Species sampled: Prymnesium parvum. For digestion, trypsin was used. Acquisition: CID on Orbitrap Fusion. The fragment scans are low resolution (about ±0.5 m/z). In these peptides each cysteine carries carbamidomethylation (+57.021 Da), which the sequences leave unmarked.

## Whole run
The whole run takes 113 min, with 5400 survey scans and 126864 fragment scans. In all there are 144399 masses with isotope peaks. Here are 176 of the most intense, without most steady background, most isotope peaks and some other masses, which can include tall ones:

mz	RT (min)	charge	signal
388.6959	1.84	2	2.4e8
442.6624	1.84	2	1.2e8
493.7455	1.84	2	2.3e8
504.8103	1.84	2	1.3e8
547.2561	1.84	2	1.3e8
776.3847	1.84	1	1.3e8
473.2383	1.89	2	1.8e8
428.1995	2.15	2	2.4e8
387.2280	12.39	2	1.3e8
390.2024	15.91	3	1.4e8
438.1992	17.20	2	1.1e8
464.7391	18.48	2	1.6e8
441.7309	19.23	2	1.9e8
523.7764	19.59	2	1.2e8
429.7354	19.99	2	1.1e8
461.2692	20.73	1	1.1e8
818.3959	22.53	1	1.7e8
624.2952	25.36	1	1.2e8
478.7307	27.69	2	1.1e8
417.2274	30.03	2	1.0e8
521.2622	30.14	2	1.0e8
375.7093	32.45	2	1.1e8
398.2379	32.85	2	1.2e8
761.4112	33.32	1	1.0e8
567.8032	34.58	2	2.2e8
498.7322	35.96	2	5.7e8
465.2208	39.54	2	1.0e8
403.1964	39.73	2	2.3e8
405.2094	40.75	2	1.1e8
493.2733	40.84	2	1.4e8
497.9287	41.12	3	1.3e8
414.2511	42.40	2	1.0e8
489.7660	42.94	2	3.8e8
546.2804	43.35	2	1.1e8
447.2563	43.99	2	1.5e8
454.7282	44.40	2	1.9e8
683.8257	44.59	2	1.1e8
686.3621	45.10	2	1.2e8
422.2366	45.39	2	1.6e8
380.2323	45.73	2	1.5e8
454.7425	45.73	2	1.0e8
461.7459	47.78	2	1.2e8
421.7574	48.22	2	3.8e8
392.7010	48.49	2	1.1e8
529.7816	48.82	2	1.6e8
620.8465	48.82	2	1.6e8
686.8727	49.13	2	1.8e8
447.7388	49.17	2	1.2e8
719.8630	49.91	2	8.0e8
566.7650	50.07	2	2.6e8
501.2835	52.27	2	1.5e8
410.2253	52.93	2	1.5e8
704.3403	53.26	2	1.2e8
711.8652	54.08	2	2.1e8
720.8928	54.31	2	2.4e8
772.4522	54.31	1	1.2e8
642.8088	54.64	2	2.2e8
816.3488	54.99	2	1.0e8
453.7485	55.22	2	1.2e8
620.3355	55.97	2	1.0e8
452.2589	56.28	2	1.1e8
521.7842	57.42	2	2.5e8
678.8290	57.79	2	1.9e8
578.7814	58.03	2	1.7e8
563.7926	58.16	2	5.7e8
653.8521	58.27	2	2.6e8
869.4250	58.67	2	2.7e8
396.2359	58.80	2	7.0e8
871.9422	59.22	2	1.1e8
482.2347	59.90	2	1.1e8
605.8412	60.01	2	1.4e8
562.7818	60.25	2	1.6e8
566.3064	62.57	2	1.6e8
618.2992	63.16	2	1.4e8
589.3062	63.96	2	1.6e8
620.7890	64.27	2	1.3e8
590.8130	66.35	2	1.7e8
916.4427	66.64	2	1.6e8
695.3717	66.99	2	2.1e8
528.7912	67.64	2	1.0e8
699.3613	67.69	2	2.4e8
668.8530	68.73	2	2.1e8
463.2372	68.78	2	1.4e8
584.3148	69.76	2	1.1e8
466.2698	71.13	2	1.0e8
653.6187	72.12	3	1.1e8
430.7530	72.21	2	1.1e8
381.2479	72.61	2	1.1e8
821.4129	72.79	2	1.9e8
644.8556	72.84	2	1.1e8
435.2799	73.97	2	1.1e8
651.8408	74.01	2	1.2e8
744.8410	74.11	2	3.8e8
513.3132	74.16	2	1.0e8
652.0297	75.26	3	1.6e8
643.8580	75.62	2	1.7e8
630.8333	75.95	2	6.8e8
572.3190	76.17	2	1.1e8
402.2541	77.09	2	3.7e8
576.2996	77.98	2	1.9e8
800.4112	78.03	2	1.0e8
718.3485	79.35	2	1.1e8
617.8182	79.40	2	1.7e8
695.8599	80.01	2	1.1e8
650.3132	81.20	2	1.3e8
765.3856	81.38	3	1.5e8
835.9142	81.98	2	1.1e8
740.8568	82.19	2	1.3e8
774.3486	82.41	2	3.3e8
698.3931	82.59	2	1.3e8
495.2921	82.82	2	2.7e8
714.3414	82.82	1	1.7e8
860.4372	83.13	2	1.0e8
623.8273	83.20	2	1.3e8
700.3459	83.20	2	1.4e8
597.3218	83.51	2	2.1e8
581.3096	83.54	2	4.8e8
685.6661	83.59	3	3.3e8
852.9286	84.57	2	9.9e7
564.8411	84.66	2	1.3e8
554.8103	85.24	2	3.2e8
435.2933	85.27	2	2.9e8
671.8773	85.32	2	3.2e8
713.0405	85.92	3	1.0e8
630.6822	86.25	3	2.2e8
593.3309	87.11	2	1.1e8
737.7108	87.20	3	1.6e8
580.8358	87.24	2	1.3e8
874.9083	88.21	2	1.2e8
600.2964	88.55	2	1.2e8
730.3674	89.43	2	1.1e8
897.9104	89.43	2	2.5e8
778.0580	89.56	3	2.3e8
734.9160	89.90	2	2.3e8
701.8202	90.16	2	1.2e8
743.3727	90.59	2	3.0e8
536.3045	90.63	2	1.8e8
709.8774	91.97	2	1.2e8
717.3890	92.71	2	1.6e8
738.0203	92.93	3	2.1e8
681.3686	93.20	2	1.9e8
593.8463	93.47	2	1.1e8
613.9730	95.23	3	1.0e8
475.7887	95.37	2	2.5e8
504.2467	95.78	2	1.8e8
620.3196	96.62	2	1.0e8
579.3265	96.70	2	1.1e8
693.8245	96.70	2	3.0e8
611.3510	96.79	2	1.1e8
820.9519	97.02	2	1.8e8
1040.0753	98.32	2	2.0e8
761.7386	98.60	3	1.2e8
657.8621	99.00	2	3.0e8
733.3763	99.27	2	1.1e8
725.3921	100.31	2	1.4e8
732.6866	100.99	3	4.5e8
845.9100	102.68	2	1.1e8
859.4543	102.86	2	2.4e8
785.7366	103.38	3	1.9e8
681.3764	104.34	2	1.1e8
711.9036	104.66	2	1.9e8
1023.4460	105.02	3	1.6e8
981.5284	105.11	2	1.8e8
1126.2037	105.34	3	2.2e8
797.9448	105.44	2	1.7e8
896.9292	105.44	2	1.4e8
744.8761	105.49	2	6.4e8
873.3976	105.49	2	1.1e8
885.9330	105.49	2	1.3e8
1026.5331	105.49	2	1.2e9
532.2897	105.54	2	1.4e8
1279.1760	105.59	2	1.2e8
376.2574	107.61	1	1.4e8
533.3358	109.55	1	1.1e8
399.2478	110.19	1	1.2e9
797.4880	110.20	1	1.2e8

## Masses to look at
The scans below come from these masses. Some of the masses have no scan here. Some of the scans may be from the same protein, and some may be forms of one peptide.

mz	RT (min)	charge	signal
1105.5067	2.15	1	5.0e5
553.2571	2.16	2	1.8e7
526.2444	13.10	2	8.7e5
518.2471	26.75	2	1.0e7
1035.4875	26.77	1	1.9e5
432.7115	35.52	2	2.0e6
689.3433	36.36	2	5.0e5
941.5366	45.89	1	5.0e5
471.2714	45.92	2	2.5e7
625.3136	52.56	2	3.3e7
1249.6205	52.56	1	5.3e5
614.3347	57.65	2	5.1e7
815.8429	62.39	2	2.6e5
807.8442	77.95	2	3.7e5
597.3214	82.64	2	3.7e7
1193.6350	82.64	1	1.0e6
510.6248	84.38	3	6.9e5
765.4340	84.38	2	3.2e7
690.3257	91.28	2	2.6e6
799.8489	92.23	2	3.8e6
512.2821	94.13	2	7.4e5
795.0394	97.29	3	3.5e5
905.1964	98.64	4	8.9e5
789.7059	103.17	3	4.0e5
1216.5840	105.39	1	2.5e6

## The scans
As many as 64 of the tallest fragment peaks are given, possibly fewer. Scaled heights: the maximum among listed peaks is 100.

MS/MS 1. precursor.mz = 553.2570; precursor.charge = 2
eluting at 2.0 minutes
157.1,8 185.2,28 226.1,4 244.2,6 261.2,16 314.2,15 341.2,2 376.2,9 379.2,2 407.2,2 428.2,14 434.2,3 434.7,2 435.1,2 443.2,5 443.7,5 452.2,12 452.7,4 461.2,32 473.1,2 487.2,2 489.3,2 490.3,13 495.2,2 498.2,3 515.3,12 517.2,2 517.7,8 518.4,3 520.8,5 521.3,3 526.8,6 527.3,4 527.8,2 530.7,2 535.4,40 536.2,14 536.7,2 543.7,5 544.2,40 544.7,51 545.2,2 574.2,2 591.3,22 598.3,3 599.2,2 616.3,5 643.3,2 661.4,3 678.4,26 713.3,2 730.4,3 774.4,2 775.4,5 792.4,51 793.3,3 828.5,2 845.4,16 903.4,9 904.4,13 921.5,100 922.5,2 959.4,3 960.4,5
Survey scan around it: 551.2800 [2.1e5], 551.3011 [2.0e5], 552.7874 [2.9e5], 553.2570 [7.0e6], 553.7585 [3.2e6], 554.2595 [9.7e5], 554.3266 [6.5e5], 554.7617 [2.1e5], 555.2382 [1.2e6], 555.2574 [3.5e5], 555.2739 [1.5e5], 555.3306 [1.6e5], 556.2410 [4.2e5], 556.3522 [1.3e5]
Top hit: AIENSTNDNK
ID confidence: 99%
Alternatives: none close
Protein: H(+)-transporting two-sector ATPase (AB1Y20_014614, A0AB34IDL3)
Ion assignments: 157.1: a(2), 185.2: b(2), 244.2: y(2)-NH3, 261.2: y(2), 314.2: b(3), 376.2: y(3), 428.2: b(4), 452.2: y(8)-H2O++, 461.2: y(8)++, 490.3: y(4), 498.2: b(5)-NH3, 515.3: b(5), 544.2: prec-H2O++, 591.3: y(5), 598.3: b(6)-H2O, 616.3: b(6), 661.4: y(6)-NH3, 678.4: y(6), 713.3: b(7)-NH3, 730.4: b(7), 774.4: y(7)-H2O, 775.4: y(7)-NH3, 792.4: y(7), 793.3: y(7) 13C, 845.4: b(8), 903.4: y(8)-H2O, 904.4: y(8)-NH3, 921.5: y(8), 922.5: y(8) 13C, 959.4: b(9)

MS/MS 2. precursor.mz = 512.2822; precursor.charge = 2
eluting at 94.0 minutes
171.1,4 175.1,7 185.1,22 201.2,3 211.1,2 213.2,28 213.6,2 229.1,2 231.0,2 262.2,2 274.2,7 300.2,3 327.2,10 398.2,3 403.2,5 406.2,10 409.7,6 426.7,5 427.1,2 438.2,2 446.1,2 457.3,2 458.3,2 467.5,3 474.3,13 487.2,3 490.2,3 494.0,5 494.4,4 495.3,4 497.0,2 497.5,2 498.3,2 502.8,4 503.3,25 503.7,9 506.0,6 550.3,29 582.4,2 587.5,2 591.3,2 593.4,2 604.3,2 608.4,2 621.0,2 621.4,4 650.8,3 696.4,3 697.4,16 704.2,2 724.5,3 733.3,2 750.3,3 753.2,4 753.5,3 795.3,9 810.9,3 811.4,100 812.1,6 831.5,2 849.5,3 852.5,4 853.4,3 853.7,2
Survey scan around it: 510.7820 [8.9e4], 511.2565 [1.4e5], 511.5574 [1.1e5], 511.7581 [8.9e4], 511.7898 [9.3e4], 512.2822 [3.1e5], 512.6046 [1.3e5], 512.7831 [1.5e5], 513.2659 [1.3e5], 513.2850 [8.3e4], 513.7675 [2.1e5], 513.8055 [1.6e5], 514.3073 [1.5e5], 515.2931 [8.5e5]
Top hit: LVNFFEVR
ID confidence: 99%
Alternatives: none close
Protein: HCNGP-like protein (AB1Y20_018158, A0AB34JMV8)
Ion assignments: 175.1: y(1), 185.1: a(2), 213.2: b(2), 274.2: y(2), 327.2: b(3), 403.2: y(3), 406.2: y(6)++, 457.3: b(4)-NH3, 474.3: b(4), 503.3: prec-H2O++, 550.3: y(4), 604.3: b(5)-NH3, 621.4: b(5), 697.4: y(5), 733.3: b(6)-NH3, 750.3: b(6), 811.4: y(6), 831.5: b(7)-H2O, 849.5: b(7)

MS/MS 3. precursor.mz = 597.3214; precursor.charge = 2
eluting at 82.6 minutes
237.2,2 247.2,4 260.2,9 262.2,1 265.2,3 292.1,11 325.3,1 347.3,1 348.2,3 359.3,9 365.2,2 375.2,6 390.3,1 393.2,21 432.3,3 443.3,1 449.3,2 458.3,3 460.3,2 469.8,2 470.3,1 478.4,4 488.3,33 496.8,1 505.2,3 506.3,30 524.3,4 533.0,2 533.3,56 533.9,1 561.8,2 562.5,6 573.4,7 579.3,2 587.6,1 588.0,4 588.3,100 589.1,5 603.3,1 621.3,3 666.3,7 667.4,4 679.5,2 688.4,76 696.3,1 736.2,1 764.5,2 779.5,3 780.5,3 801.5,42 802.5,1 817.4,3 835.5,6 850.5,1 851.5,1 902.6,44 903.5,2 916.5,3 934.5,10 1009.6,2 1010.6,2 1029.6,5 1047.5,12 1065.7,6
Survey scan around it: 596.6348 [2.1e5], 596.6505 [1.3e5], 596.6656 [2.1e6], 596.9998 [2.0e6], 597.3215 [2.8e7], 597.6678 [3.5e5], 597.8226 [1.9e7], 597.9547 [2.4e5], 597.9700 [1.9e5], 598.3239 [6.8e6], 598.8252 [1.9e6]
Top hit: GAYTIDDVVLK
ID confidence: 99%
Alternatives: none close
Protein: H(+)-transporting two-sector ATPase (AB1Y20_014614, A0AB34IDL3)
Ion assignments: 260.2: y(2), 292.1: b(3), 359.3: y(3), 365.2: a(4), 375.2: b(4)-H2O, 393.2: b(4), 458.3: y(4), 488.3: b(5)-H2O, 506.3: b(5), 533.3: y(9)++, 573.4: y(5), 588.3: prec-H2O++, 621.3: b(6), 688.4: y(6), 801.5: y(7), 802.5: y(7) 13C, 817.4: b(8)-H2O, 835.5: b(8), 902.6: y(8), 903.5: y(8) 13C, 916.5: b(9)-H2O, 934.5: b(9), 1029.6: b(10)-H2O, 1047.5: b(10), 1065.7: y(9)

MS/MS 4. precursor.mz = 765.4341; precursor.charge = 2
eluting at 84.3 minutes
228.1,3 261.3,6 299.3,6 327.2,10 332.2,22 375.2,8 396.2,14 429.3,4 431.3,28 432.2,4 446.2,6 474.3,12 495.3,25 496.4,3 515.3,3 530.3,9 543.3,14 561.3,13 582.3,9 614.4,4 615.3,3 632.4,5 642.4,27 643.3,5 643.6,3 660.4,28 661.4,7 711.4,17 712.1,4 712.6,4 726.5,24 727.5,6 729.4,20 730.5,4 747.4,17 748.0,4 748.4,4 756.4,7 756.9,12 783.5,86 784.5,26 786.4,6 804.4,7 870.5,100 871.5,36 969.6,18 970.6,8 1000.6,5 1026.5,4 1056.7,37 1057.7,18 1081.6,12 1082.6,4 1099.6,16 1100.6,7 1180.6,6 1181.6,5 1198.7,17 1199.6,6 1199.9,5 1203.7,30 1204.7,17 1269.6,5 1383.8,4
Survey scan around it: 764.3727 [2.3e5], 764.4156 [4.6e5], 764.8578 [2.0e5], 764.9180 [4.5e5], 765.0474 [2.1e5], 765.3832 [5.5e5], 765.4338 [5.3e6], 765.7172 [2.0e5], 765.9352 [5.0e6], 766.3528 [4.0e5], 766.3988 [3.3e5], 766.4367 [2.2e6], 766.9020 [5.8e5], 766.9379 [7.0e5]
Top hit: VGAVFSVSGPVVVANK
ID confidence: 99%
Alternatives: none close
Protein: H(+)-transporting two-sector ATPase (AB1Y20_014614, A0AB34IDL3)
Ion assignments: 228.1: b(3), 261.3: y(2), 299.3: a(4), 327.2: b(4), 332.2: y(3), 431.3: y(4), 432.2: y(4) 13C, 446.2: a(5), 474.3: b(5), 530.3: y(5), 543.3: b(6)-H2O, 561.3: b(6), 632.4: a(7), 642.4: b(7)-H2O, 643.3: b(7)-H2O 13C, 660.4: b(7), 661.4: b(7) 13C, 726.5: y(7), 727.5: y(7) 13C, 729.4: b(8)-H2O, 730.5: b(8)-H2O 13C, 747.4: b(8), 756.4: prec-H2O++, 783.5: y(8), 784.5: y(8) 13C, 786.4: b(9)-H2O, 804.4: b(9), 870.5: y(9), 871.5: y(9) 13C, 969.6: y(10), 970.6: y(10) 13C, 1000.6: b(11), 1056.7: y(11), 1057.7: y(11) 13C, 1081.6: b(12)-H2O, 1082.6: b(12)-H2O 13C, 1099.6: b(12), 1100.6: b(12) 13C, 1180.6: b(13)-H2O, 1181.6: b(13)-H2O 13C, 1198.7: b(13), 1199.6: b(13) 13C, 1203.7: y(12), 1204.7: y(12) 13C, 1269.6: b(14), 1383.8: b(15)

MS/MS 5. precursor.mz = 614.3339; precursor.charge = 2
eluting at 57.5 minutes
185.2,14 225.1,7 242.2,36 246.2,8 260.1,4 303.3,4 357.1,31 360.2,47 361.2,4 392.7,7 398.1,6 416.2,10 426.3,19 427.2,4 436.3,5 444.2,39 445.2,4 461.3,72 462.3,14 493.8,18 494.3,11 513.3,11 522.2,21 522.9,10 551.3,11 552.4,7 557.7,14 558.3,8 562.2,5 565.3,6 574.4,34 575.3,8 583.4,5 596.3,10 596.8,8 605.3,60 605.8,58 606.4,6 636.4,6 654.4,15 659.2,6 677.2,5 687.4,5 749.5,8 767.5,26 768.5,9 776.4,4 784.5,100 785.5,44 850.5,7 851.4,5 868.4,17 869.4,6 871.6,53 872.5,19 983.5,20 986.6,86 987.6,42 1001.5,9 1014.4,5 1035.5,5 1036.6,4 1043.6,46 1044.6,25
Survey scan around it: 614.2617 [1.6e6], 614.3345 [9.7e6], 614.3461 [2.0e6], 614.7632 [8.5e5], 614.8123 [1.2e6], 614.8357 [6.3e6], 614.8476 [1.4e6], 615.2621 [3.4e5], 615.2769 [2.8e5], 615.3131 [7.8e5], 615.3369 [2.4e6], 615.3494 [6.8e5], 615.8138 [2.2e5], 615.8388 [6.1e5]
Top hit: LAGDSPLLTGQR
ID confidence: 99%
Alternatives: none close
Protein: H(+)-transporting two-sector ATPase (AB1Y20_014614, A0AB34IDL3)
Ion assignments: 185.2: b(2), 242.2: b(3), 303.3: y(2), 357.1: b(4), 360.2: y(3), 361.2: y(3) 13C, 392.7: y(7)++, 416.2: a(5), 426.3: b(5)-H2O, 427.2: b(5)-H2O 13C, 436.3: y(8)++, 444.2: b(5), 445.2: b(5) 13C, 461.3: y(4), 462.3: y(4) 13C, 493.8: y(9)++, 513.3: a(6) or y(10)-H2O++, 522.2: y(10)++, 557.7: y(11)++, 574.4: y(5), 575.3: y(5) 13C, 605.3: prec-H2O++, 636.4: b(7)-H2O, 654.4: b(7), 687.4: y(6), 749.5: b(8)-H2O, 767.5: b(8), 768.5: b(8) 13C, 784.5: y(7), 785.5: y(7) 13C, 850.5: b(9)-H2O, 868.4: b(9), 869.4: b(9) 13C, 871.6: y(8), 872.5: y(8) 13C, 986.6: y(9), 987.6: y(9) 13C, 1035.5: b(11)-H2O, 1043.6: y(10), 1044.6: y(10) 13C

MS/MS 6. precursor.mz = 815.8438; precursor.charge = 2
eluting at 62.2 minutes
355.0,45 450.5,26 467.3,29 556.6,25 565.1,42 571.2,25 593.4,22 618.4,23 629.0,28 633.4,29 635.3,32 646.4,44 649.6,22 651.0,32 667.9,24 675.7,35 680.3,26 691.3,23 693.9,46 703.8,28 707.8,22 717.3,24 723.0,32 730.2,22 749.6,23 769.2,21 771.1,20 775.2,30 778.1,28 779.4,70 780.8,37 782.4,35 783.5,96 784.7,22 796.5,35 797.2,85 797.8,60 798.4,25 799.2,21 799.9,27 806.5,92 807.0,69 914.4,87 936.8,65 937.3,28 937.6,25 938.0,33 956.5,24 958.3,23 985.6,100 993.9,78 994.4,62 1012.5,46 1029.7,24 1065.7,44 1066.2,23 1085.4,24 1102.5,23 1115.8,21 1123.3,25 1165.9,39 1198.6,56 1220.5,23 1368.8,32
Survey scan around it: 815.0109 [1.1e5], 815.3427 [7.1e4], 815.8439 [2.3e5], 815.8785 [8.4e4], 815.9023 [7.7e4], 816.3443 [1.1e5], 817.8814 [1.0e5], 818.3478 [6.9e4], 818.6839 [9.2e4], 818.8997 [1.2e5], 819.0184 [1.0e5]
Top hit: DM[+15.9949]GLNVAMM[+15.9949]ADSTSR
ID confidence: 90%
Alternatives: DM[+15.9949]GLNVAM[+15.9949]MADSTSR (prob. 5%)
Positional isomers that this scan does not fully resolve.
Protein: H(+)-transporting two-sector ATPase (AB1Y20_014614, A0AB34IDL3)
Ion assignments (best match): 450.5: y(4), 565.1: y(5), 618.4: a(6) or y(6)-H2O, 646.4: b(6), 717.3: b(7), 783.5: y(7), 784.7: y(7) 13C, 807.0: prec-H2O++, 914.4: y(8), 985.6: y(9), 1198.6: y(11), 1368.8: y(13)

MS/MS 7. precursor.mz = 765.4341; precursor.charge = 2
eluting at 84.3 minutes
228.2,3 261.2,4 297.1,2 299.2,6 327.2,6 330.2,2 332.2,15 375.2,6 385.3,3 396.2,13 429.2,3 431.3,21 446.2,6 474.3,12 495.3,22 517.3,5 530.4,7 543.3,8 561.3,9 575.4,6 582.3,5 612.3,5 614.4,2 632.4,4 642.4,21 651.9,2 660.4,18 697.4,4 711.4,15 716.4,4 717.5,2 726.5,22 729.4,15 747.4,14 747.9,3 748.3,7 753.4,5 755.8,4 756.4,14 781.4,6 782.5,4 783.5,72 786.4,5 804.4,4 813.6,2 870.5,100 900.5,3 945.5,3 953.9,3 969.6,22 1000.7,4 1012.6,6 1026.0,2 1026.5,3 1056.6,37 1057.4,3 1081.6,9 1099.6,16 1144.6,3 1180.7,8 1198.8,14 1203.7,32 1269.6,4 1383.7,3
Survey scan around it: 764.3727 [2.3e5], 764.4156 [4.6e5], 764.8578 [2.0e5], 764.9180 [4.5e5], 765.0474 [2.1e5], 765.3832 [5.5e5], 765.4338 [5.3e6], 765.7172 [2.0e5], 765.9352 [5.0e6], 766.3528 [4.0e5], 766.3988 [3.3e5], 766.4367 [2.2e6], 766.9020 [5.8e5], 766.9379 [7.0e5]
Same precursor as scan 4 and at about the same time. Shared peaks include scan 4's y(4), y(5), y(7), y(8), y(9), y(10), y(11) and y(12).
Top hit: VGAVFSVSGPVVVANK
ID confidence: 99%
Alternatives: none close
Protein: H(+)-transporting two-sector ATPase (AB1Y20_014614, A0AB34IDL3)
Ion assignments: 228.2: b(3), 261.2: y(2), 299.2: a(4), 327.2: b(4), 332.2: y(3), 431.3: y(4), 446.2: a(5), 474.3: b(5), 530.4: y(5), 543.3: b(6)-H2O, 561.3: b(6), 612.3: y(6)-NH3, 632.4: a(7), 642.4: b(7)-H2O, 651.9: y(13)++, 660.4: b(7), 726.5: y(7), 729.4: b(8)-H2O, 747.4: b(8), 756.4: prec-H2O++, 783.5: y(8), 786.4: b(9)-H2O, 804.4: b(9), 870.5: y(9), 969.6: y(10), 1000.7: b(11), 1056.6: y(11), 1081.6: b(12)-H2O, 1099.6: b(12), 1180.7: b(13)-H2O, 1198.8: b(13), 1203.7: y(12), 1269.6: b(14), 1383.7: b(15)

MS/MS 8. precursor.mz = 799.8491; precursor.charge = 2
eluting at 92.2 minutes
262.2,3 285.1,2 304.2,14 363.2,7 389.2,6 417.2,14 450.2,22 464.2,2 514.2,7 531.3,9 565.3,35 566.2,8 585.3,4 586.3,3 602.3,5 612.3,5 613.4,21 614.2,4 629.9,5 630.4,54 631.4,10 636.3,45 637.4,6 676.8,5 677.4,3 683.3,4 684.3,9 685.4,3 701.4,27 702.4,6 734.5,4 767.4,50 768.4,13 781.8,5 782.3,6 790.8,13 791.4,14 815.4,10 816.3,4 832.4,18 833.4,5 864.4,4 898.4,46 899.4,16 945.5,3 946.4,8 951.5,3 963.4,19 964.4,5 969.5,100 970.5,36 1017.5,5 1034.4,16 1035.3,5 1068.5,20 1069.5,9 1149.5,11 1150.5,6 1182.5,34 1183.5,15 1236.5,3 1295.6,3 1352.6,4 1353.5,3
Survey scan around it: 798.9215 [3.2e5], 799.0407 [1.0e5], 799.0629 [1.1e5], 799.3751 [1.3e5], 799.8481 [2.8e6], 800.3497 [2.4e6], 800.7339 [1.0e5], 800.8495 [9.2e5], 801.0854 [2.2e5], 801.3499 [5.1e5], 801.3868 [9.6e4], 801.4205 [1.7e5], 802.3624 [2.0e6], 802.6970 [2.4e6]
Top hit: DMGLNVAMMADSTSR
ID confidence: 99%
Alternatives: none close
Protein: H(+)-transporting two-sector ATPase (AB1Y20_014614, A0AB34IDL3)
Ion assignments: 262.2: y(2), 304.2: b(3), 363.2: y(3), 389.2: a(4), 417.2: b(4), 450.2: y(4), 514.2: b(5)-NH3, 531.3: b(5), 565.3: y(5), 566.2: y(5) 13C, 602.3: a(6), 612.3: b(6)-H2O, 613.4: b(6)-NH3, 614.2: b(6)-NH3 13C, 630.4: b(6), 631.4: b(6) 13C, 636.3: y(6), 637.4: y(6) 13C, 676.8: y(13)++, 683.3: b(7)-H2O, 684.3: b(7)-NH3, 685.4: b(7)-NH3 13C, 701.4: b(7), 702.4: b(7) 13C, 767.4: y(7), 768.4: y(7) 13C, 790.8: prec-H2O++, 815.4: b(8)-NH3, 816.3: b(8)-NH3 13C, 832.4: b(8), 833.4: b(8) 13C, 898.4: y(8), 899.4: y(8) 13C, 945.5: b(9)-H2O, 946.4: b(9)-NH3, 951.5: y(9)-H2O, 963.4: b(9), 964.4: b(9) 13C, 969.5: y(9), 970.5: y(9) 13C, 1017.5: b(10)-NH3, 1034.4: b(10), 1035.3: b(10) 13C, 1068.5: y(10), 1069.5: y(10) 13C, 1149.5: b(11), 1150.5: b(11) 13C, 1182.5: y(11), 1183.5: y(11) 13C, 1236.5: b(12), 1295.6: y(12), 1352.6: y(13), 1353.5: y(13) 13C

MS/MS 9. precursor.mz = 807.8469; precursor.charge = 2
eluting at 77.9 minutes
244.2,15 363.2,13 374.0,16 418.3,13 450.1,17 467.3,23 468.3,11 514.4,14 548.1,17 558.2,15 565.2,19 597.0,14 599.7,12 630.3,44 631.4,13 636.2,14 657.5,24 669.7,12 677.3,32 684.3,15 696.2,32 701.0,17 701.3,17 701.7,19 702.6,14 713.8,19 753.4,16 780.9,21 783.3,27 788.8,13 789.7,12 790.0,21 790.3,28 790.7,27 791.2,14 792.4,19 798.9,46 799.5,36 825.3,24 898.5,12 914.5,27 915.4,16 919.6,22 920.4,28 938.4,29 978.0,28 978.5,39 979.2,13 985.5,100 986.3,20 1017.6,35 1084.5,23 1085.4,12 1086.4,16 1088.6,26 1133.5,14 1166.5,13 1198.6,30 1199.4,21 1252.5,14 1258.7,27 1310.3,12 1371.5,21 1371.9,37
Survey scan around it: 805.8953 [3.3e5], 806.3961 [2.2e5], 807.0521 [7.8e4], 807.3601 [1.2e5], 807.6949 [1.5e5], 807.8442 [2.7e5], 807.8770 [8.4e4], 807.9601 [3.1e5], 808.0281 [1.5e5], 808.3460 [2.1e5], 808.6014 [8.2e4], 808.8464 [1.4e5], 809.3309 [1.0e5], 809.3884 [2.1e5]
Relative to scan 6, this peptide measures about 15.99 Da lighter. Shared peaks include that scan's y(4), y(5), y(7), y(8), y(9) and y(11). Moved by the same mass: scan 6's b(6) to 630.3, b(7) to 701.3.
Top hit: DMGLNVAMM[+15.9949]ADSTSR
ID confidence: 95%
Alternatives: none close
Protein: H(+)-transporting two-sector ATPase (AB1Y20_014614, A0AB34IDL3)
Ion assignments: 244.2: y(2)-H2O, 363.2: y(3), 450.1: y(4), 565.2: y(5), 630.3: b(6), 631.4: b(6) 13C, 684.3: b(7)-NH3, 701.3: b(7), 783.3: y(7), 798.9: prec-H2O++, 914.5: y(8), 915.4: y(8) 13C, 985.5: y(9), 986.3: y(9) 13C, 1084.5: y(10), 1085.4: y(10) 13C, 1198.6: y(11), 1199.4: y(11) 13C, 1252.5: b(12)

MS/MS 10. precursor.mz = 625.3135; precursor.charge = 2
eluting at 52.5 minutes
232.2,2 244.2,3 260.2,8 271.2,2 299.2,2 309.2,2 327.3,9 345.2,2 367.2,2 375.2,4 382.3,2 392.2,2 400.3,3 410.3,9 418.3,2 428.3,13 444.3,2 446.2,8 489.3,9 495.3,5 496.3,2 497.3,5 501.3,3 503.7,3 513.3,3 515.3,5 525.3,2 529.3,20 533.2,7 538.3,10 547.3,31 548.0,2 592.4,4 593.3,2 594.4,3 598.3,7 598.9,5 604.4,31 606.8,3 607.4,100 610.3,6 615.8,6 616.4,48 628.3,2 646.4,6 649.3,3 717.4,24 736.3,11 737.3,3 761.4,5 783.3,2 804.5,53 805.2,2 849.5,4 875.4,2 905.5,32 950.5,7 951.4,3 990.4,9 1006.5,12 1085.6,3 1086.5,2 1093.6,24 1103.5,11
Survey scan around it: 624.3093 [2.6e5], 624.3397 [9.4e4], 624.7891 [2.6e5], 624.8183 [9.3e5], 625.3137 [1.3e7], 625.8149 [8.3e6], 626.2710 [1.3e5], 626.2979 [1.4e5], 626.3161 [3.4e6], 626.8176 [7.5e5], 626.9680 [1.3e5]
Top hit: GVSTTSLDNDIK
ID confidence: 99%
Alternatives: none close
Protein: H(+)-transporting two-sector ATPase (AB1Y20_014614, A0AB34IDL3)
Ion assignments: 244.2: b(3), 260.2: y(2), 327.3: b(4)-H2O, 345.2: b(4), 375.2: y(3), 428.3: b(5)-H2O, 446.2: b(5), 489.3: y(4), 503.7: y(9)++, 515.3: b(6)-H2O, 533.2: b(6), 538.3: y(10)-H2O++, 547.3: y(10)++, 604.4: y(5), 616.4: prec-H2O++, 646.4: b(7), 717.4: y(6), 761.4: b(8), 804.5: y(7), 875.4: b(9), 905.5: y(8), 990.4: b(10), 1006.5: y(9), 1085.6: b(11)-H2O, 1093.6: y(10), 1103.5: b(11)

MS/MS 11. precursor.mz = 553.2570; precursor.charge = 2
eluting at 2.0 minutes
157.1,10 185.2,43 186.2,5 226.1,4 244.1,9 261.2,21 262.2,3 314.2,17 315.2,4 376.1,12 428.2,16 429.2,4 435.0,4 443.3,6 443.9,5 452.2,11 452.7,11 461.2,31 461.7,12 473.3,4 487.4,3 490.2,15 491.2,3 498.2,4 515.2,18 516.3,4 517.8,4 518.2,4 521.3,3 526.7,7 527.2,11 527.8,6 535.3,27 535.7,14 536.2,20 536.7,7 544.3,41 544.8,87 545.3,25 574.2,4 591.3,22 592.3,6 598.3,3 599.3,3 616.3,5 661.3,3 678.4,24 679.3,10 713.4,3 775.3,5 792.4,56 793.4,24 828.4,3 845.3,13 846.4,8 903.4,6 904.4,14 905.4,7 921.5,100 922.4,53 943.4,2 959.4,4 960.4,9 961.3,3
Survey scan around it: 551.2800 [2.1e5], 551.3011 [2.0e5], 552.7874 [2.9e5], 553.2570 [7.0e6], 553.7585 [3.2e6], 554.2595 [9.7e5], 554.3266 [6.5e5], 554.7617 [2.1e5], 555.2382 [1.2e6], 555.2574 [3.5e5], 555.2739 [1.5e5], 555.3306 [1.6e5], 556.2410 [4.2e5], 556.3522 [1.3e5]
The same precursor as scan 1 and at about the same time. Recurring here: that scan's y(2), y(3), y(4), y(5), y(6), y(7), y(8) and y(8)++.
Top hit: AIENSTNDNK
ID confidence: 99%
Alternatives: none close
Protein: H(+)-transporting two-sector ATPase (AB1Y20_014614, A0AB34IDL3)
Ion assignments: 157.1: a(2), 185.2: b(2), 244.1: y(2)-NH3, 261.2: y(2), 314.2: b(3), 376.1: y(3), 428.2: b(4), 429.2: b(4) 13C, 452.2: y(8)-H2O++, 461.2: y(8)++, 473.3: y(4)-NH3, 490.2: y(4), 491.2: y(4) 13C, 498.2: b(5)-NH3, 515.2: b(5), 516.3: b(5) 13C, 517.8: y(9)++, 544.3: prec-H2O++, 574.2: y(5)-NH3, 591.3: y(5), 592.3: y(5) 13C, 598.3: b(6)-H2O, 599.3: b(6)-NH3, 616.3: b(6), 661.3: y(6)-NH3, 678.4: y(6), 679.3: y(6) 13C, 713.4: b(7)-NH3, 775.3: y(7)-NH3, 792.4: y(7), 793.4: y(7) 13C, 828.4: b(8)-NH3, 845.3: b(8), 846.4: b(8) 13C, 903.4: y(8)-H2O, 904.4: y(8)-NH3, 905.4: y(8)-NH3 13C, 921.5: y(8), 922.4: y(8) 13C, 959.4: b(9)

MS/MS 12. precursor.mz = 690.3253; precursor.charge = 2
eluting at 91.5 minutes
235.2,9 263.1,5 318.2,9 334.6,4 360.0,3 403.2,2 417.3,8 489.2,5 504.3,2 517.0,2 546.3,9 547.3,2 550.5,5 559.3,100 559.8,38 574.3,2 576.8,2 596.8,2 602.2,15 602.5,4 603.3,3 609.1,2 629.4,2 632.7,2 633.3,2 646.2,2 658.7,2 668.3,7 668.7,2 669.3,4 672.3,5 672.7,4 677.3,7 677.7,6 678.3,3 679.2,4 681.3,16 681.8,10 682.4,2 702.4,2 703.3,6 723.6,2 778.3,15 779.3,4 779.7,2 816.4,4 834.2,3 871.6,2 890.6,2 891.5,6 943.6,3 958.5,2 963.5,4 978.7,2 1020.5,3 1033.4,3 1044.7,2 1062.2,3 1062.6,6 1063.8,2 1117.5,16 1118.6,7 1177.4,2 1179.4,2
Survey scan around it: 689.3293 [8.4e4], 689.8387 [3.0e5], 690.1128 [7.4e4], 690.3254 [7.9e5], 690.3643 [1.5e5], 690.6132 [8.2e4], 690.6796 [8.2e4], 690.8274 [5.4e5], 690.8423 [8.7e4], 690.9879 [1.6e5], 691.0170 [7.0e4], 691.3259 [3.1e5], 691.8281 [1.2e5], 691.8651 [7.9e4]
Top hit: DFPELTMEVNGK
ID confidence: 99%
Alternatives: none close
Protein: H(+)-transporting two-sector ATPase (AB1Y20_014614, A0AB34IDL3)
Ion assignments: 235.2: a(2), 263.1: b(2), 318.2: y(3), 360.0: b(3), 417.3: y(4), 489.2: b(4), 546.3: y(5), 547.3: y(5) 13C, 559.3: y(10)++, 602.2: b(5), 677.3: y(6), 681.3: prec-H2O++, 703.3: b(6), 778.3: y(7), 779.3: y(7) 13C, 816.4: b(7)-H2O, 891.5: y(8), 963.5: b(8), 1020.5: y(9), 1062.6: b(9), 1117.5: y(10), 1118.6: y(10) 13C

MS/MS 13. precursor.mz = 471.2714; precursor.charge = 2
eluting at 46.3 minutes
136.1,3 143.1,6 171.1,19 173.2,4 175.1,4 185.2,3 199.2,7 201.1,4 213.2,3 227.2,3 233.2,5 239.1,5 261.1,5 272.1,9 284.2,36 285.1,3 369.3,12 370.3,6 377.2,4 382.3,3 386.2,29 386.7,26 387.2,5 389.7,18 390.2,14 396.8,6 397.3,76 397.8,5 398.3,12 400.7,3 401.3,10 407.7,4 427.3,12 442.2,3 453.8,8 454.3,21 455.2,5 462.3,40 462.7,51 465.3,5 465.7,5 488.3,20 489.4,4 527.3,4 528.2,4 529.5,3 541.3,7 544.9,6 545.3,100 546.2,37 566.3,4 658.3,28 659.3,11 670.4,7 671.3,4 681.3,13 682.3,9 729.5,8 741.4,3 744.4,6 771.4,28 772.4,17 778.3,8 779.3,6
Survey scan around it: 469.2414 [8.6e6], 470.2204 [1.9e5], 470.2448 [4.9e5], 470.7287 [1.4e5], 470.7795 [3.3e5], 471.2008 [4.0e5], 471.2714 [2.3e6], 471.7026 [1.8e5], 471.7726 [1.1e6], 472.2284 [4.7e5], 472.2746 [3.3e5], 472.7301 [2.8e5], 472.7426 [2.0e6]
Top hit: AVLLGSPER
ID confidence: 99%
Alternatives: none close
Protein: H(+)-transporting two-sector ATPase (AB1Y20_014614, A0AB34IDL3)
Ion assignments: 143.1: a(2), 171.1: b(2), 175.1: y(1), 284.2: b(3), 369.3: a(4), 386.2: y(7)++, 397.3: b(4), 401.3: y(3), 454.3: b(5), 455.2: b(5) 13C, 462.7: prec-H2O++, 488.3: y(4), 489.4: y(4) 13C, 527.3: y(5)-H2O, 541.3: b(6), 545.3: y(5), 546.2: y(5) 13C, 658.3: y(6), 659.3: y(6) 13C, 771.4: y(7), 772.4: y(7) 13C

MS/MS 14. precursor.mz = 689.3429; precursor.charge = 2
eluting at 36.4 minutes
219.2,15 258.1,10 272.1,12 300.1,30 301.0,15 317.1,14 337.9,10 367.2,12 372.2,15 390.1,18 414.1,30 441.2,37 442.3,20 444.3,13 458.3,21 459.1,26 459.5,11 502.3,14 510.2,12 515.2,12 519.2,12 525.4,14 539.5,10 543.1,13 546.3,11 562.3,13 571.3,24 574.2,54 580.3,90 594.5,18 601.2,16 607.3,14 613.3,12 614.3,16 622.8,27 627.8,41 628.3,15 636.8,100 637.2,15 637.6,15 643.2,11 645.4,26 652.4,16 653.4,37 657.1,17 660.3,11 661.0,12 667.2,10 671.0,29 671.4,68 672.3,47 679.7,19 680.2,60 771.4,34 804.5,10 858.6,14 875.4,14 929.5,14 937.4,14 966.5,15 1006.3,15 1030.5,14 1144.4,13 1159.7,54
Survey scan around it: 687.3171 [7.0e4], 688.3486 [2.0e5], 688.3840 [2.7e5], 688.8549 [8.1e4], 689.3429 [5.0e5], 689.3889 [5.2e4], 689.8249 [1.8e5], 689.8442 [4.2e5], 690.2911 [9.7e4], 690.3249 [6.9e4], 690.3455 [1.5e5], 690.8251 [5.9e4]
Top hit: KQIASDGASATEIS
ID confidence: 99%
Alternatives: none close
Protein: BSD domain-containing protein (AB1Y20_019622, A0AB34JWF8)
Ion assignments: 219.2: y(2), 441.2: b(4), 502.3: y(5)-H2O, 510.2: b(5)-H2O, 580.3: b(12)++, 607.3: y(6), 636.8: b(13)++, 643.2: b(6), 660.3: y(7)-H2O, 680.2: prec-H2O++, 771.4: b(8), 858.6: b(9), 929.5: b(10), 937.4: y(10), 1030.5: b(11), 1159.7: b(12)

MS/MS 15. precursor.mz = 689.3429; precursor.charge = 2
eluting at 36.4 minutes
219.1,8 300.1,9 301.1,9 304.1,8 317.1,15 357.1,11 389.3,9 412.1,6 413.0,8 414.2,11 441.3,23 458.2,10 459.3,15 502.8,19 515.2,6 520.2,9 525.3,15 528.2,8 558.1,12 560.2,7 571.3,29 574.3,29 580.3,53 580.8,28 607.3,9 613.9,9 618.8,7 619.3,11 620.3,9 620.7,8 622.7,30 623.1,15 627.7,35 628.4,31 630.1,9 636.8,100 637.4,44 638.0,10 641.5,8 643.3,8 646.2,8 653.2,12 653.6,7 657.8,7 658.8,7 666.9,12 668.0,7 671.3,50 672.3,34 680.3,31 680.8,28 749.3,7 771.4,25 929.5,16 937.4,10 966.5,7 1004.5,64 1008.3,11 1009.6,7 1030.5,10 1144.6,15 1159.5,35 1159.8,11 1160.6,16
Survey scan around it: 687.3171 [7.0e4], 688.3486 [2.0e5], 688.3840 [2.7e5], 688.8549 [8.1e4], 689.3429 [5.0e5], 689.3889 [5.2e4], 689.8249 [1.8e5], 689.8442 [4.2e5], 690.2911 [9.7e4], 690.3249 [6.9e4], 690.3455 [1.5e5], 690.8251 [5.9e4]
The same precursor as scan 14 and at about the same time. Recurring here: that scan's b(10), b(11), b(12), b(12)++, b(13)++, y(2), y(6) and y(10).
Top hit: KQIASDGASATEIS
ID confidence: 99%
Alternatives: none close
Protein: BSD domain-containing protein (AB1Y20_019622, A0AB34JWF8)
Ion assignments: 219.1: y(2), 441.3: b(4), 520.2: y(5), 528.2: b(5), 580.3: b(12)++, 607.3: y(6), 636.8: b(13)++, 643.3: b(6), 680.3: prec-H2O++, 771.4: b(8), 929.5: b(10), 937.4: y(10), 1008.3: y(11), 1030.5: b(11), 1159.5: b(12)

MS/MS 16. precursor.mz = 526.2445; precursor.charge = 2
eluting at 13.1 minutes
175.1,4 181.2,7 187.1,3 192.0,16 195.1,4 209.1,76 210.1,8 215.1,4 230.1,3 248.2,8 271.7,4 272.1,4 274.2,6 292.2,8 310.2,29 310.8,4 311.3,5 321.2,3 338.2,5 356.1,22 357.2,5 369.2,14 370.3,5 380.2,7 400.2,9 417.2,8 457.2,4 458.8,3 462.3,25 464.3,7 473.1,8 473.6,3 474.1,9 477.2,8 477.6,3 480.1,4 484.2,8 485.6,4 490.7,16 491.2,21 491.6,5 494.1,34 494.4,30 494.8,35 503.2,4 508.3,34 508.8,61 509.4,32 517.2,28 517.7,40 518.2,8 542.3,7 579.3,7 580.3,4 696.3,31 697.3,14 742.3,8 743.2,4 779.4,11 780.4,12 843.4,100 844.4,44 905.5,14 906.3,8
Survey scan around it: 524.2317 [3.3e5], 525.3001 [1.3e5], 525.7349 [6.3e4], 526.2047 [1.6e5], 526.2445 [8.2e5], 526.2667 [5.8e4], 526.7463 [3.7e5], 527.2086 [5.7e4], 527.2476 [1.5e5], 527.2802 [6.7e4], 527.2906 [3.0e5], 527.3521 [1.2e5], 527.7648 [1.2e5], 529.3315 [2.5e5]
Top hit: AHM[+15.9949]GDTIYK
ID confidence: 98%
Alternatives: none close
Protein: H(+)-transporting two-sector ATPase (AB1Y20_014614, A0AB34IDL3)
Ion assignments: 181.2: a(2), 209.1: b(2), 292.2: y(2)-H2O, 310.2: y(2), 338.2: b(3)-H2O, 356.1: b(3), 357.2: b(3) 13C, 490.7: y(8)++, 517.7: prec-H2O++, 696.3: y(6), 697.3: y(6) 13C, 742.3: b(7), 743.2: b(7) 13C, 843.4: y(7), 844.4: y(7) 13C, 905.5: b(8), 906.3: b(8) 13C

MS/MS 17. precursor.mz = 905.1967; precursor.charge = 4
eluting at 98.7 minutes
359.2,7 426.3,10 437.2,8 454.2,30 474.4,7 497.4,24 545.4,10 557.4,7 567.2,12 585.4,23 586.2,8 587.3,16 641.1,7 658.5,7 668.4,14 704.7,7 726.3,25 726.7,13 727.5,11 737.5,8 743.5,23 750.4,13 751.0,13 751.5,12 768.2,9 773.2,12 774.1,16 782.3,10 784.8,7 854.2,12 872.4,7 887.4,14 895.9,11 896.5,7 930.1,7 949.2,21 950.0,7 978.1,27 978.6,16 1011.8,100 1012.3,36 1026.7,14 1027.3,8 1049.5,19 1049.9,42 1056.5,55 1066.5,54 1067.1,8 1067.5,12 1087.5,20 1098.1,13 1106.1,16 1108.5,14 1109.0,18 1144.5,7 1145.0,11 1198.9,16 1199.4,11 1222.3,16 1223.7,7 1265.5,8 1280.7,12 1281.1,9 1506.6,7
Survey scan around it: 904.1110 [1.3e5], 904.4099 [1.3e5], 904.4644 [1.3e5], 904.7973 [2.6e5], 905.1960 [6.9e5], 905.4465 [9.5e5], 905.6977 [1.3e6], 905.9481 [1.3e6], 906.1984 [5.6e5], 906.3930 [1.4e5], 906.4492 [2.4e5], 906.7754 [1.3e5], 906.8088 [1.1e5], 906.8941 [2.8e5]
Top hit: SVGDLITSGDIYGEVPENNIITHQIM[+15.9949]AKPGTM[+15.9949]GK
ID confidence: 85%
Alternatives: none close
Protein: H(+)-transporting two-sector ATPase (AB1Y20_014614, A0AB34IDL3)
Ion assignments: 359.2: b(4), 454.2: b(5)-H2O, 557.4: a(6), 567.2: b(6)-H2O, 585.4: b(6), 586.2: b(6) 13C, 658.5: a(7), 668.4: b(7)-H2O, 773.2: y(14)++ or b(8), 854.2: y(23)+++, 949.2: y(26)+++, 1011.8: y(28)+++, 1049.9: y(29)+++, 1056.5: y(19)++ or b(30)+++, 1087.5: y(30)+++, 1106.1: y(20)++, 1145.0: b(22)++ or y(32)+++, 1198.9: y(22)++, 1280.7: y(23)++

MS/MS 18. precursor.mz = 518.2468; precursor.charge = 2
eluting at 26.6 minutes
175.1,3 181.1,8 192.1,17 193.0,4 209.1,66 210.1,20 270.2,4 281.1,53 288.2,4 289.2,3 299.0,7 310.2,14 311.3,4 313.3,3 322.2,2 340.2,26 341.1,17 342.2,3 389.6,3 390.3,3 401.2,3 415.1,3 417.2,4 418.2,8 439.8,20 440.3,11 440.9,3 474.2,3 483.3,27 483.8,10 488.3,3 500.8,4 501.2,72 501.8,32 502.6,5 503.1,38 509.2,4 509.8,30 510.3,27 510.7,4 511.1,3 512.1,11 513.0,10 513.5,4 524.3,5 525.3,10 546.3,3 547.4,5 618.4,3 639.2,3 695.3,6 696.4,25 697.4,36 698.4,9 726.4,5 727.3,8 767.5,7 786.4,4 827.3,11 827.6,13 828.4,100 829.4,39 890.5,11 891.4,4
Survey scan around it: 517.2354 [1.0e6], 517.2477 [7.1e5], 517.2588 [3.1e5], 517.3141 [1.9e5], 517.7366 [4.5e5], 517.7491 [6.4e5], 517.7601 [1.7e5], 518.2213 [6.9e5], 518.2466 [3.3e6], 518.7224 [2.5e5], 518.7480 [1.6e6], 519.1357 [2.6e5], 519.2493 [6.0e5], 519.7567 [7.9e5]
Relative to scan 16, this peptide measures about 16.00 Da lighter. The peaks in common include that scan's b(2), y(2) and y(6). Moved by the same mass: that scan's b(3) to 340.2, b(7) to 726.4, y(7) to 827.6.
Top hit: AHMGDTIYK
ID confidence: 99%
Alternatives: none close
Protein: H(+)-transporting two-sector ATPase (AB1Y20_014614, A0AB34IDL3)
Ion assignments: 181.1: a(2), 209.1: b(2), 310.2: y(2), 322.2: b(3)-H2O, 340.2: b(3), 512.1: b(5), 524.3: y(4), 696.4: y(6), 726.4: b(7), 827.6: y(7)

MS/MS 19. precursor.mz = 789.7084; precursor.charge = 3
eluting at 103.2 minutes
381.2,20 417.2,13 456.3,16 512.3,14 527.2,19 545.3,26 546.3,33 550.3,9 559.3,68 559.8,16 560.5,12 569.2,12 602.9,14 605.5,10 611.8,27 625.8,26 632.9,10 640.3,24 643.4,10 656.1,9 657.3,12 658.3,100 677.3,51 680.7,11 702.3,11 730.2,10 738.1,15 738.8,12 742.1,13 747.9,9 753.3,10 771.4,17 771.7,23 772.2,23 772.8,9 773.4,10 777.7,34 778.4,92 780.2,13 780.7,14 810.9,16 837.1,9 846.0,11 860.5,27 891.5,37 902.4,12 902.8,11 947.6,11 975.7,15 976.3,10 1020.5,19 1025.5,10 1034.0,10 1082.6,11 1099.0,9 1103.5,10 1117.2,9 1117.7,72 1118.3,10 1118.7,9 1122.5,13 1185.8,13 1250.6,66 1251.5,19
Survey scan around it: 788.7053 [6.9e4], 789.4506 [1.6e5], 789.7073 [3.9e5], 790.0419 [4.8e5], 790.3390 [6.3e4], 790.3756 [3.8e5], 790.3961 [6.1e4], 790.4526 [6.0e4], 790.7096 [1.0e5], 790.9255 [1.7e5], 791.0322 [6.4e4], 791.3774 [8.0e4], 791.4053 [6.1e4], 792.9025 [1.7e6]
Relative to scan 12, the neutral mass is about 987.47 Da heavier. Recurring here: that scan's y(4), y(5), y(6), y(7), y(8), y(9), y(10) and y(10)++. Shifted by that mass: scan 12's b(2) to 1250.6 (b(11) here).
Top hit: GNEM[+15.9949]AEVLKDFPELTMEVNGK
ID confidence: 99%
Alternatives: none close
Protein: H(+)-transporting two-sector ATPase (AB1Y20_014614, A0AB34IDL3)
Ion assignments: 417.2: y(4), 546.3: y(5), 559.3: y(10)++, 625.8: b(11)++, 632.9: y(11)++, 677.3: y(6), 738.8: b(13)++, 778.4: y(7), 810.9: y(14)++, 846.0: b(15)++, 860.5: b(8) or y(15)++, 891.5: y(8), 976.3: b(17)++, 1020.5: y(9), 1025.5: b(18)++, 1034.0: y(18)++, 1082.6: b(19)++, 1103.5: b(10), 1117.7: y(10), 1250.6: b(11), 1251.5: b(11) 13C

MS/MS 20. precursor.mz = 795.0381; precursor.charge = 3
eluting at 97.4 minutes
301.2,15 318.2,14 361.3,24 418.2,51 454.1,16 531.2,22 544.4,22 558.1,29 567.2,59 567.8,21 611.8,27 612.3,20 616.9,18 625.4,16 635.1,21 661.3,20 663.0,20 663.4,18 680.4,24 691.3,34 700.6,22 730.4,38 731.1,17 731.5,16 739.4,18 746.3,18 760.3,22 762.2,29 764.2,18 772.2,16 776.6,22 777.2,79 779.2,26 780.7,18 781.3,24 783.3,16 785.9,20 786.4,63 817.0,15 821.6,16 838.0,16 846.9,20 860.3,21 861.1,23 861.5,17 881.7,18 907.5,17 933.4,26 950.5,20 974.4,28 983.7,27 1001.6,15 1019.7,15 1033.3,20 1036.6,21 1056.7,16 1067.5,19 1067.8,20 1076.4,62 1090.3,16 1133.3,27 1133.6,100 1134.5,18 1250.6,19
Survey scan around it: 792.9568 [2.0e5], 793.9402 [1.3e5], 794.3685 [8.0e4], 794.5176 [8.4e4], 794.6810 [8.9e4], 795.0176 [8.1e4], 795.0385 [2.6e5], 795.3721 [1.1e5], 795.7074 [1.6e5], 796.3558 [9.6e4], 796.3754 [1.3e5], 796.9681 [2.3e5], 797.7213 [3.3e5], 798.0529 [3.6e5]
Compared with scan 19, this peptide measures about 15.99 Da heavier. Recurring here: that scan's b(11). Shifted by that mass, divided by the ion's charge: that scan's y(8) to 907.5, y(9) to 1036.6, y(10) to 1133.6, y(10)++ to 567.2.
Top hit: GNEM[+15.9949]AEVLKDFPELTM[+15.9949]EVNGK
ID confidence: 90%
Alternatives: none close
Protein: H(+)-transporting two-sector ATPase (AB1Y20_014614, A0AB34IDL3)
Ion assignments: 301.2: b(3) or y(3)-NH3, 318.2: y(3), 567.2: y(10)++, 786.4: b(14)-H2O++, 860.3: b(8), 907.5: y(8), 933.4: y(16)++, 1036.6: y(9), 1133.6: y(10), 1134.5: y(10) 13C, 1250.6: b(11)

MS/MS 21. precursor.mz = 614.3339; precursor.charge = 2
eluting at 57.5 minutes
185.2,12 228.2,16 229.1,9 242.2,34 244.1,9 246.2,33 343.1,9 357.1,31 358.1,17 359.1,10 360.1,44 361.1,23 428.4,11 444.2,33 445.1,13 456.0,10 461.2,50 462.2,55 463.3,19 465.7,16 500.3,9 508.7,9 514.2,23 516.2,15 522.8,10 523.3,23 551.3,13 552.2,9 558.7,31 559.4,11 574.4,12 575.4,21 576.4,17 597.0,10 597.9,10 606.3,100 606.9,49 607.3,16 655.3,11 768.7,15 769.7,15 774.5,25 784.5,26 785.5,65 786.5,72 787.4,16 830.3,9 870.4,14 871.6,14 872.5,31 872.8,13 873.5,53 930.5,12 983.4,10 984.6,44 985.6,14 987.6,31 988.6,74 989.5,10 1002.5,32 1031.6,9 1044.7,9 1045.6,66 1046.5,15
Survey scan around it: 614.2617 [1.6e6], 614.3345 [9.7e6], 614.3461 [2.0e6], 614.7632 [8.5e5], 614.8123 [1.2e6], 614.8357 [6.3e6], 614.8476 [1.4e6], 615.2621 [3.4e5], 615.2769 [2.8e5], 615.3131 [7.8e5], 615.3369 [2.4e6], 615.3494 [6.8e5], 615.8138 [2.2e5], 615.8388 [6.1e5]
The same precursor as scan 5 and at about the same time. Shared peaks include scan 5's b(2), b(3), b(4), b(5), y(3), y(4), y(5) and y(7).
Top hit: LAGDSPLLTGQR
ID confidence: 99%
Alternatives: none close
Protein: H(+)-transporting two-sector ATPase (AB1Y20_014614, A0AB34IDL3)
Ion assignments: 185.2: b(2), 242.2: b(3), 343.1: y(3)-NH3, 357.1: b(4), 360.1: y(3), 444.2: b(5), 445.1: b(5) 13C, 461.2: y(4), 574.4: y(5), 606.3: prec-NH3++, 784.5: y(7)

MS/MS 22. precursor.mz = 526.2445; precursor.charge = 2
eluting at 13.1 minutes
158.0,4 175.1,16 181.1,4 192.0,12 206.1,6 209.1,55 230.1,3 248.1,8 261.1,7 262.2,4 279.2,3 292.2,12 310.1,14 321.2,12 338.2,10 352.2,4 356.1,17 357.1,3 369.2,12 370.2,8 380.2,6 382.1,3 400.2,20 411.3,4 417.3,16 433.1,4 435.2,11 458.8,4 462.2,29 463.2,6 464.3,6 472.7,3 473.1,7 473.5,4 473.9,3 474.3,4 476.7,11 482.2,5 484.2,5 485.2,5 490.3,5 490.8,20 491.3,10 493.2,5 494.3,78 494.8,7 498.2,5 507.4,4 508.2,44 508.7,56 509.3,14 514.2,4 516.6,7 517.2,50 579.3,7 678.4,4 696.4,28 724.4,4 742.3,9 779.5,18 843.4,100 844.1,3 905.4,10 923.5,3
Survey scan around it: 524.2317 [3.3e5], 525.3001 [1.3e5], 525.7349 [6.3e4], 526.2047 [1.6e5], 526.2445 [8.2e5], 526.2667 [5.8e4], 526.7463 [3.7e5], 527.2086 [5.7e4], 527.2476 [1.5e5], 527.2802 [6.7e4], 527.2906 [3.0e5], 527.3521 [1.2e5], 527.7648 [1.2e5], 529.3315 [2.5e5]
The same precursor as scan 16 and at about the same time. The peaks in common include that scan's b(2), b(3), b(7), b(8), y(2), y(6), y(7) and y(8)++.
Top hit: AHM[+15.9949]GDTIYK
ID confidence: 99%
Alternatives: none close
Protein: H(+)-transporting two-sector ATPase (AB1Y20_014614, A0AB34IDL3)
Ion assignments: 181.1: a(2), 192.0: b(2)-NH3, 209.1: b(2), 292.2: y(2)-H2O, 310.1: y(2), 338.2: b(3)-H2O, 356.1: b(3), 357.1: b(3) 13C, 490.8: y(8)++, 517.2: prec-H2O++, 678.4: y(6)-H2O, 696.4: y(6), 724.4: b(7)-H2O, 742.3: b(7), 843.4: y(7), 905.4: b(8)

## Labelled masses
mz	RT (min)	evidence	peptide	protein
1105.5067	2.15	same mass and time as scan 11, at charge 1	AIENSTNDNK	H(+)-transporting two-sector ATPase (A0AB34IDL3)
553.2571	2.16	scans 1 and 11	AIENSTNDNK	H(+)-transporting two-sector ATPase (A0AB34IDL3)
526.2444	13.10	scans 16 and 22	AHM[+15.9949]GDTIYK	H(+)-transporting two-sector ATPase (A0AB34IDL3)
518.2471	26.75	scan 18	AHMGDTIYK	H(+)-transporting two-sector ATPase (A0AB34IDL3)
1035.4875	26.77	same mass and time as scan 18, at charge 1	AHMGDTIYK	H(+)-transporting two-sector ATPase (A0AB34IDL3)
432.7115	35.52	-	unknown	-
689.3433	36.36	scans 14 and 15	KQIASDGASATEIS	BSD domain-containing protein (A0AB34JWF8)
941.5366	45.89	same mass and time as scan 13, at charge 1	AVLLGSPER	H(+)-transporting two-sector ATPase (A0AB34IDL3)
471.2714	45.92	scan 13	AVLLGSPER	H(+)-transporting two-sector ATPase (A0AB34IDL3)
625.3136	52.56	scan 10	GVSTTSLDNDIK	H(+)-transporting two-sector ATPase (A0AB34IDL3)
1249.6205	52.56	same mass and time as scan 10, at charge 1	GVSTTSLDNDIK	H(+)-transporting two-sector ATPase (A0AB34IDL3)
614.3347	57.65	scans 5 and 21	LAGDSPLLTGQR	H(+)-transporting two-sector ATPase (A0AB34IDL3)
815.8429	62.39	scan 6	DM[+15.9949]GLNVAMM[+15.9949]ADSTSR (site uncertain)	H(+)-transporting two-sector ATPase (A0AB34IDL3)
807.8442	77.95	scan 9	DMGLNVAMM[+15.9949]ADSTSR	H(+)-transporting two-sector ATPase (A0AB34IDL3)
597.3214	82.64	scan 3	GAYTIDDVVLK	H(+)-transporting two-sector ATPase (A0AB34IDL3)
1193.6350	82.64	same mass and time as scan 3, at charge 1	GAYTIDDVVLK	H(+)-transporting two-sector ATPase (A0AB34IDL3)
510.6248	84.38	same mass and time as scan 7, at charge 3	VGAVFSVSGPVVVANK	H(+)-transporting two-sector ATPase (A0AB34IDL3)
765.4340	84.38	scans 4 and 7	VGAVFSVSGPVVVANK	H(+)-transporting two-sector ATPase (A0AB34IDL3)
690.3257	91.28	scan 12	DFPELTMEVNGK	H(+)-transporting two-sector ATPase (A0AB34IDL3)
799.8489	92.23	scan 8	DMGLNVAMMADSTSR	H(+)-transporting two-sector ATPase (A0AB34IDL3)
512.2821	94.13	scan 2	LVNFFEVR	HCNGP-like protein (A0AB34JMV8)
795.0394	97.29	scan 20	GNEM[+15.9949]AEVLKDFPELTM[+15.9949]EVNGK	H(+)-transporting two-sector ATPase (A0AB34IDL3)
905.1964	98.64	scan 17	SVGDLITSGDIYGEVPENNIITHQIM[+15.9949]AKPGTM[+15.9949]GK	H(+)-transporting two-sector ATPase (A0AB34IDL3)
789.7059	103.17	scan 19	GNEM[+15.9949]AEVLKDFPELTMEVNGK	H(+)-transporting two-sector ATPase (A0AB34IDL3)
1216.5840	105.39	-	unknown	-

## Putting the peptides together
- Scans 1, 3, 4, 5, 6, 7, 8, 9, 10, 11, 12, 13, 16, 17, 18, 19, 20, 21 and 22: 11 peptides of H(+)-transporting two-sector ATPase (AB1Y20_014614, A0AB34IDL3). These scans cover residues 5-20, 108-119, 128-161, 169-179, 207-218, 267-287, 325-339, 378-386, 540-549 and 557-565 of its 602 residues.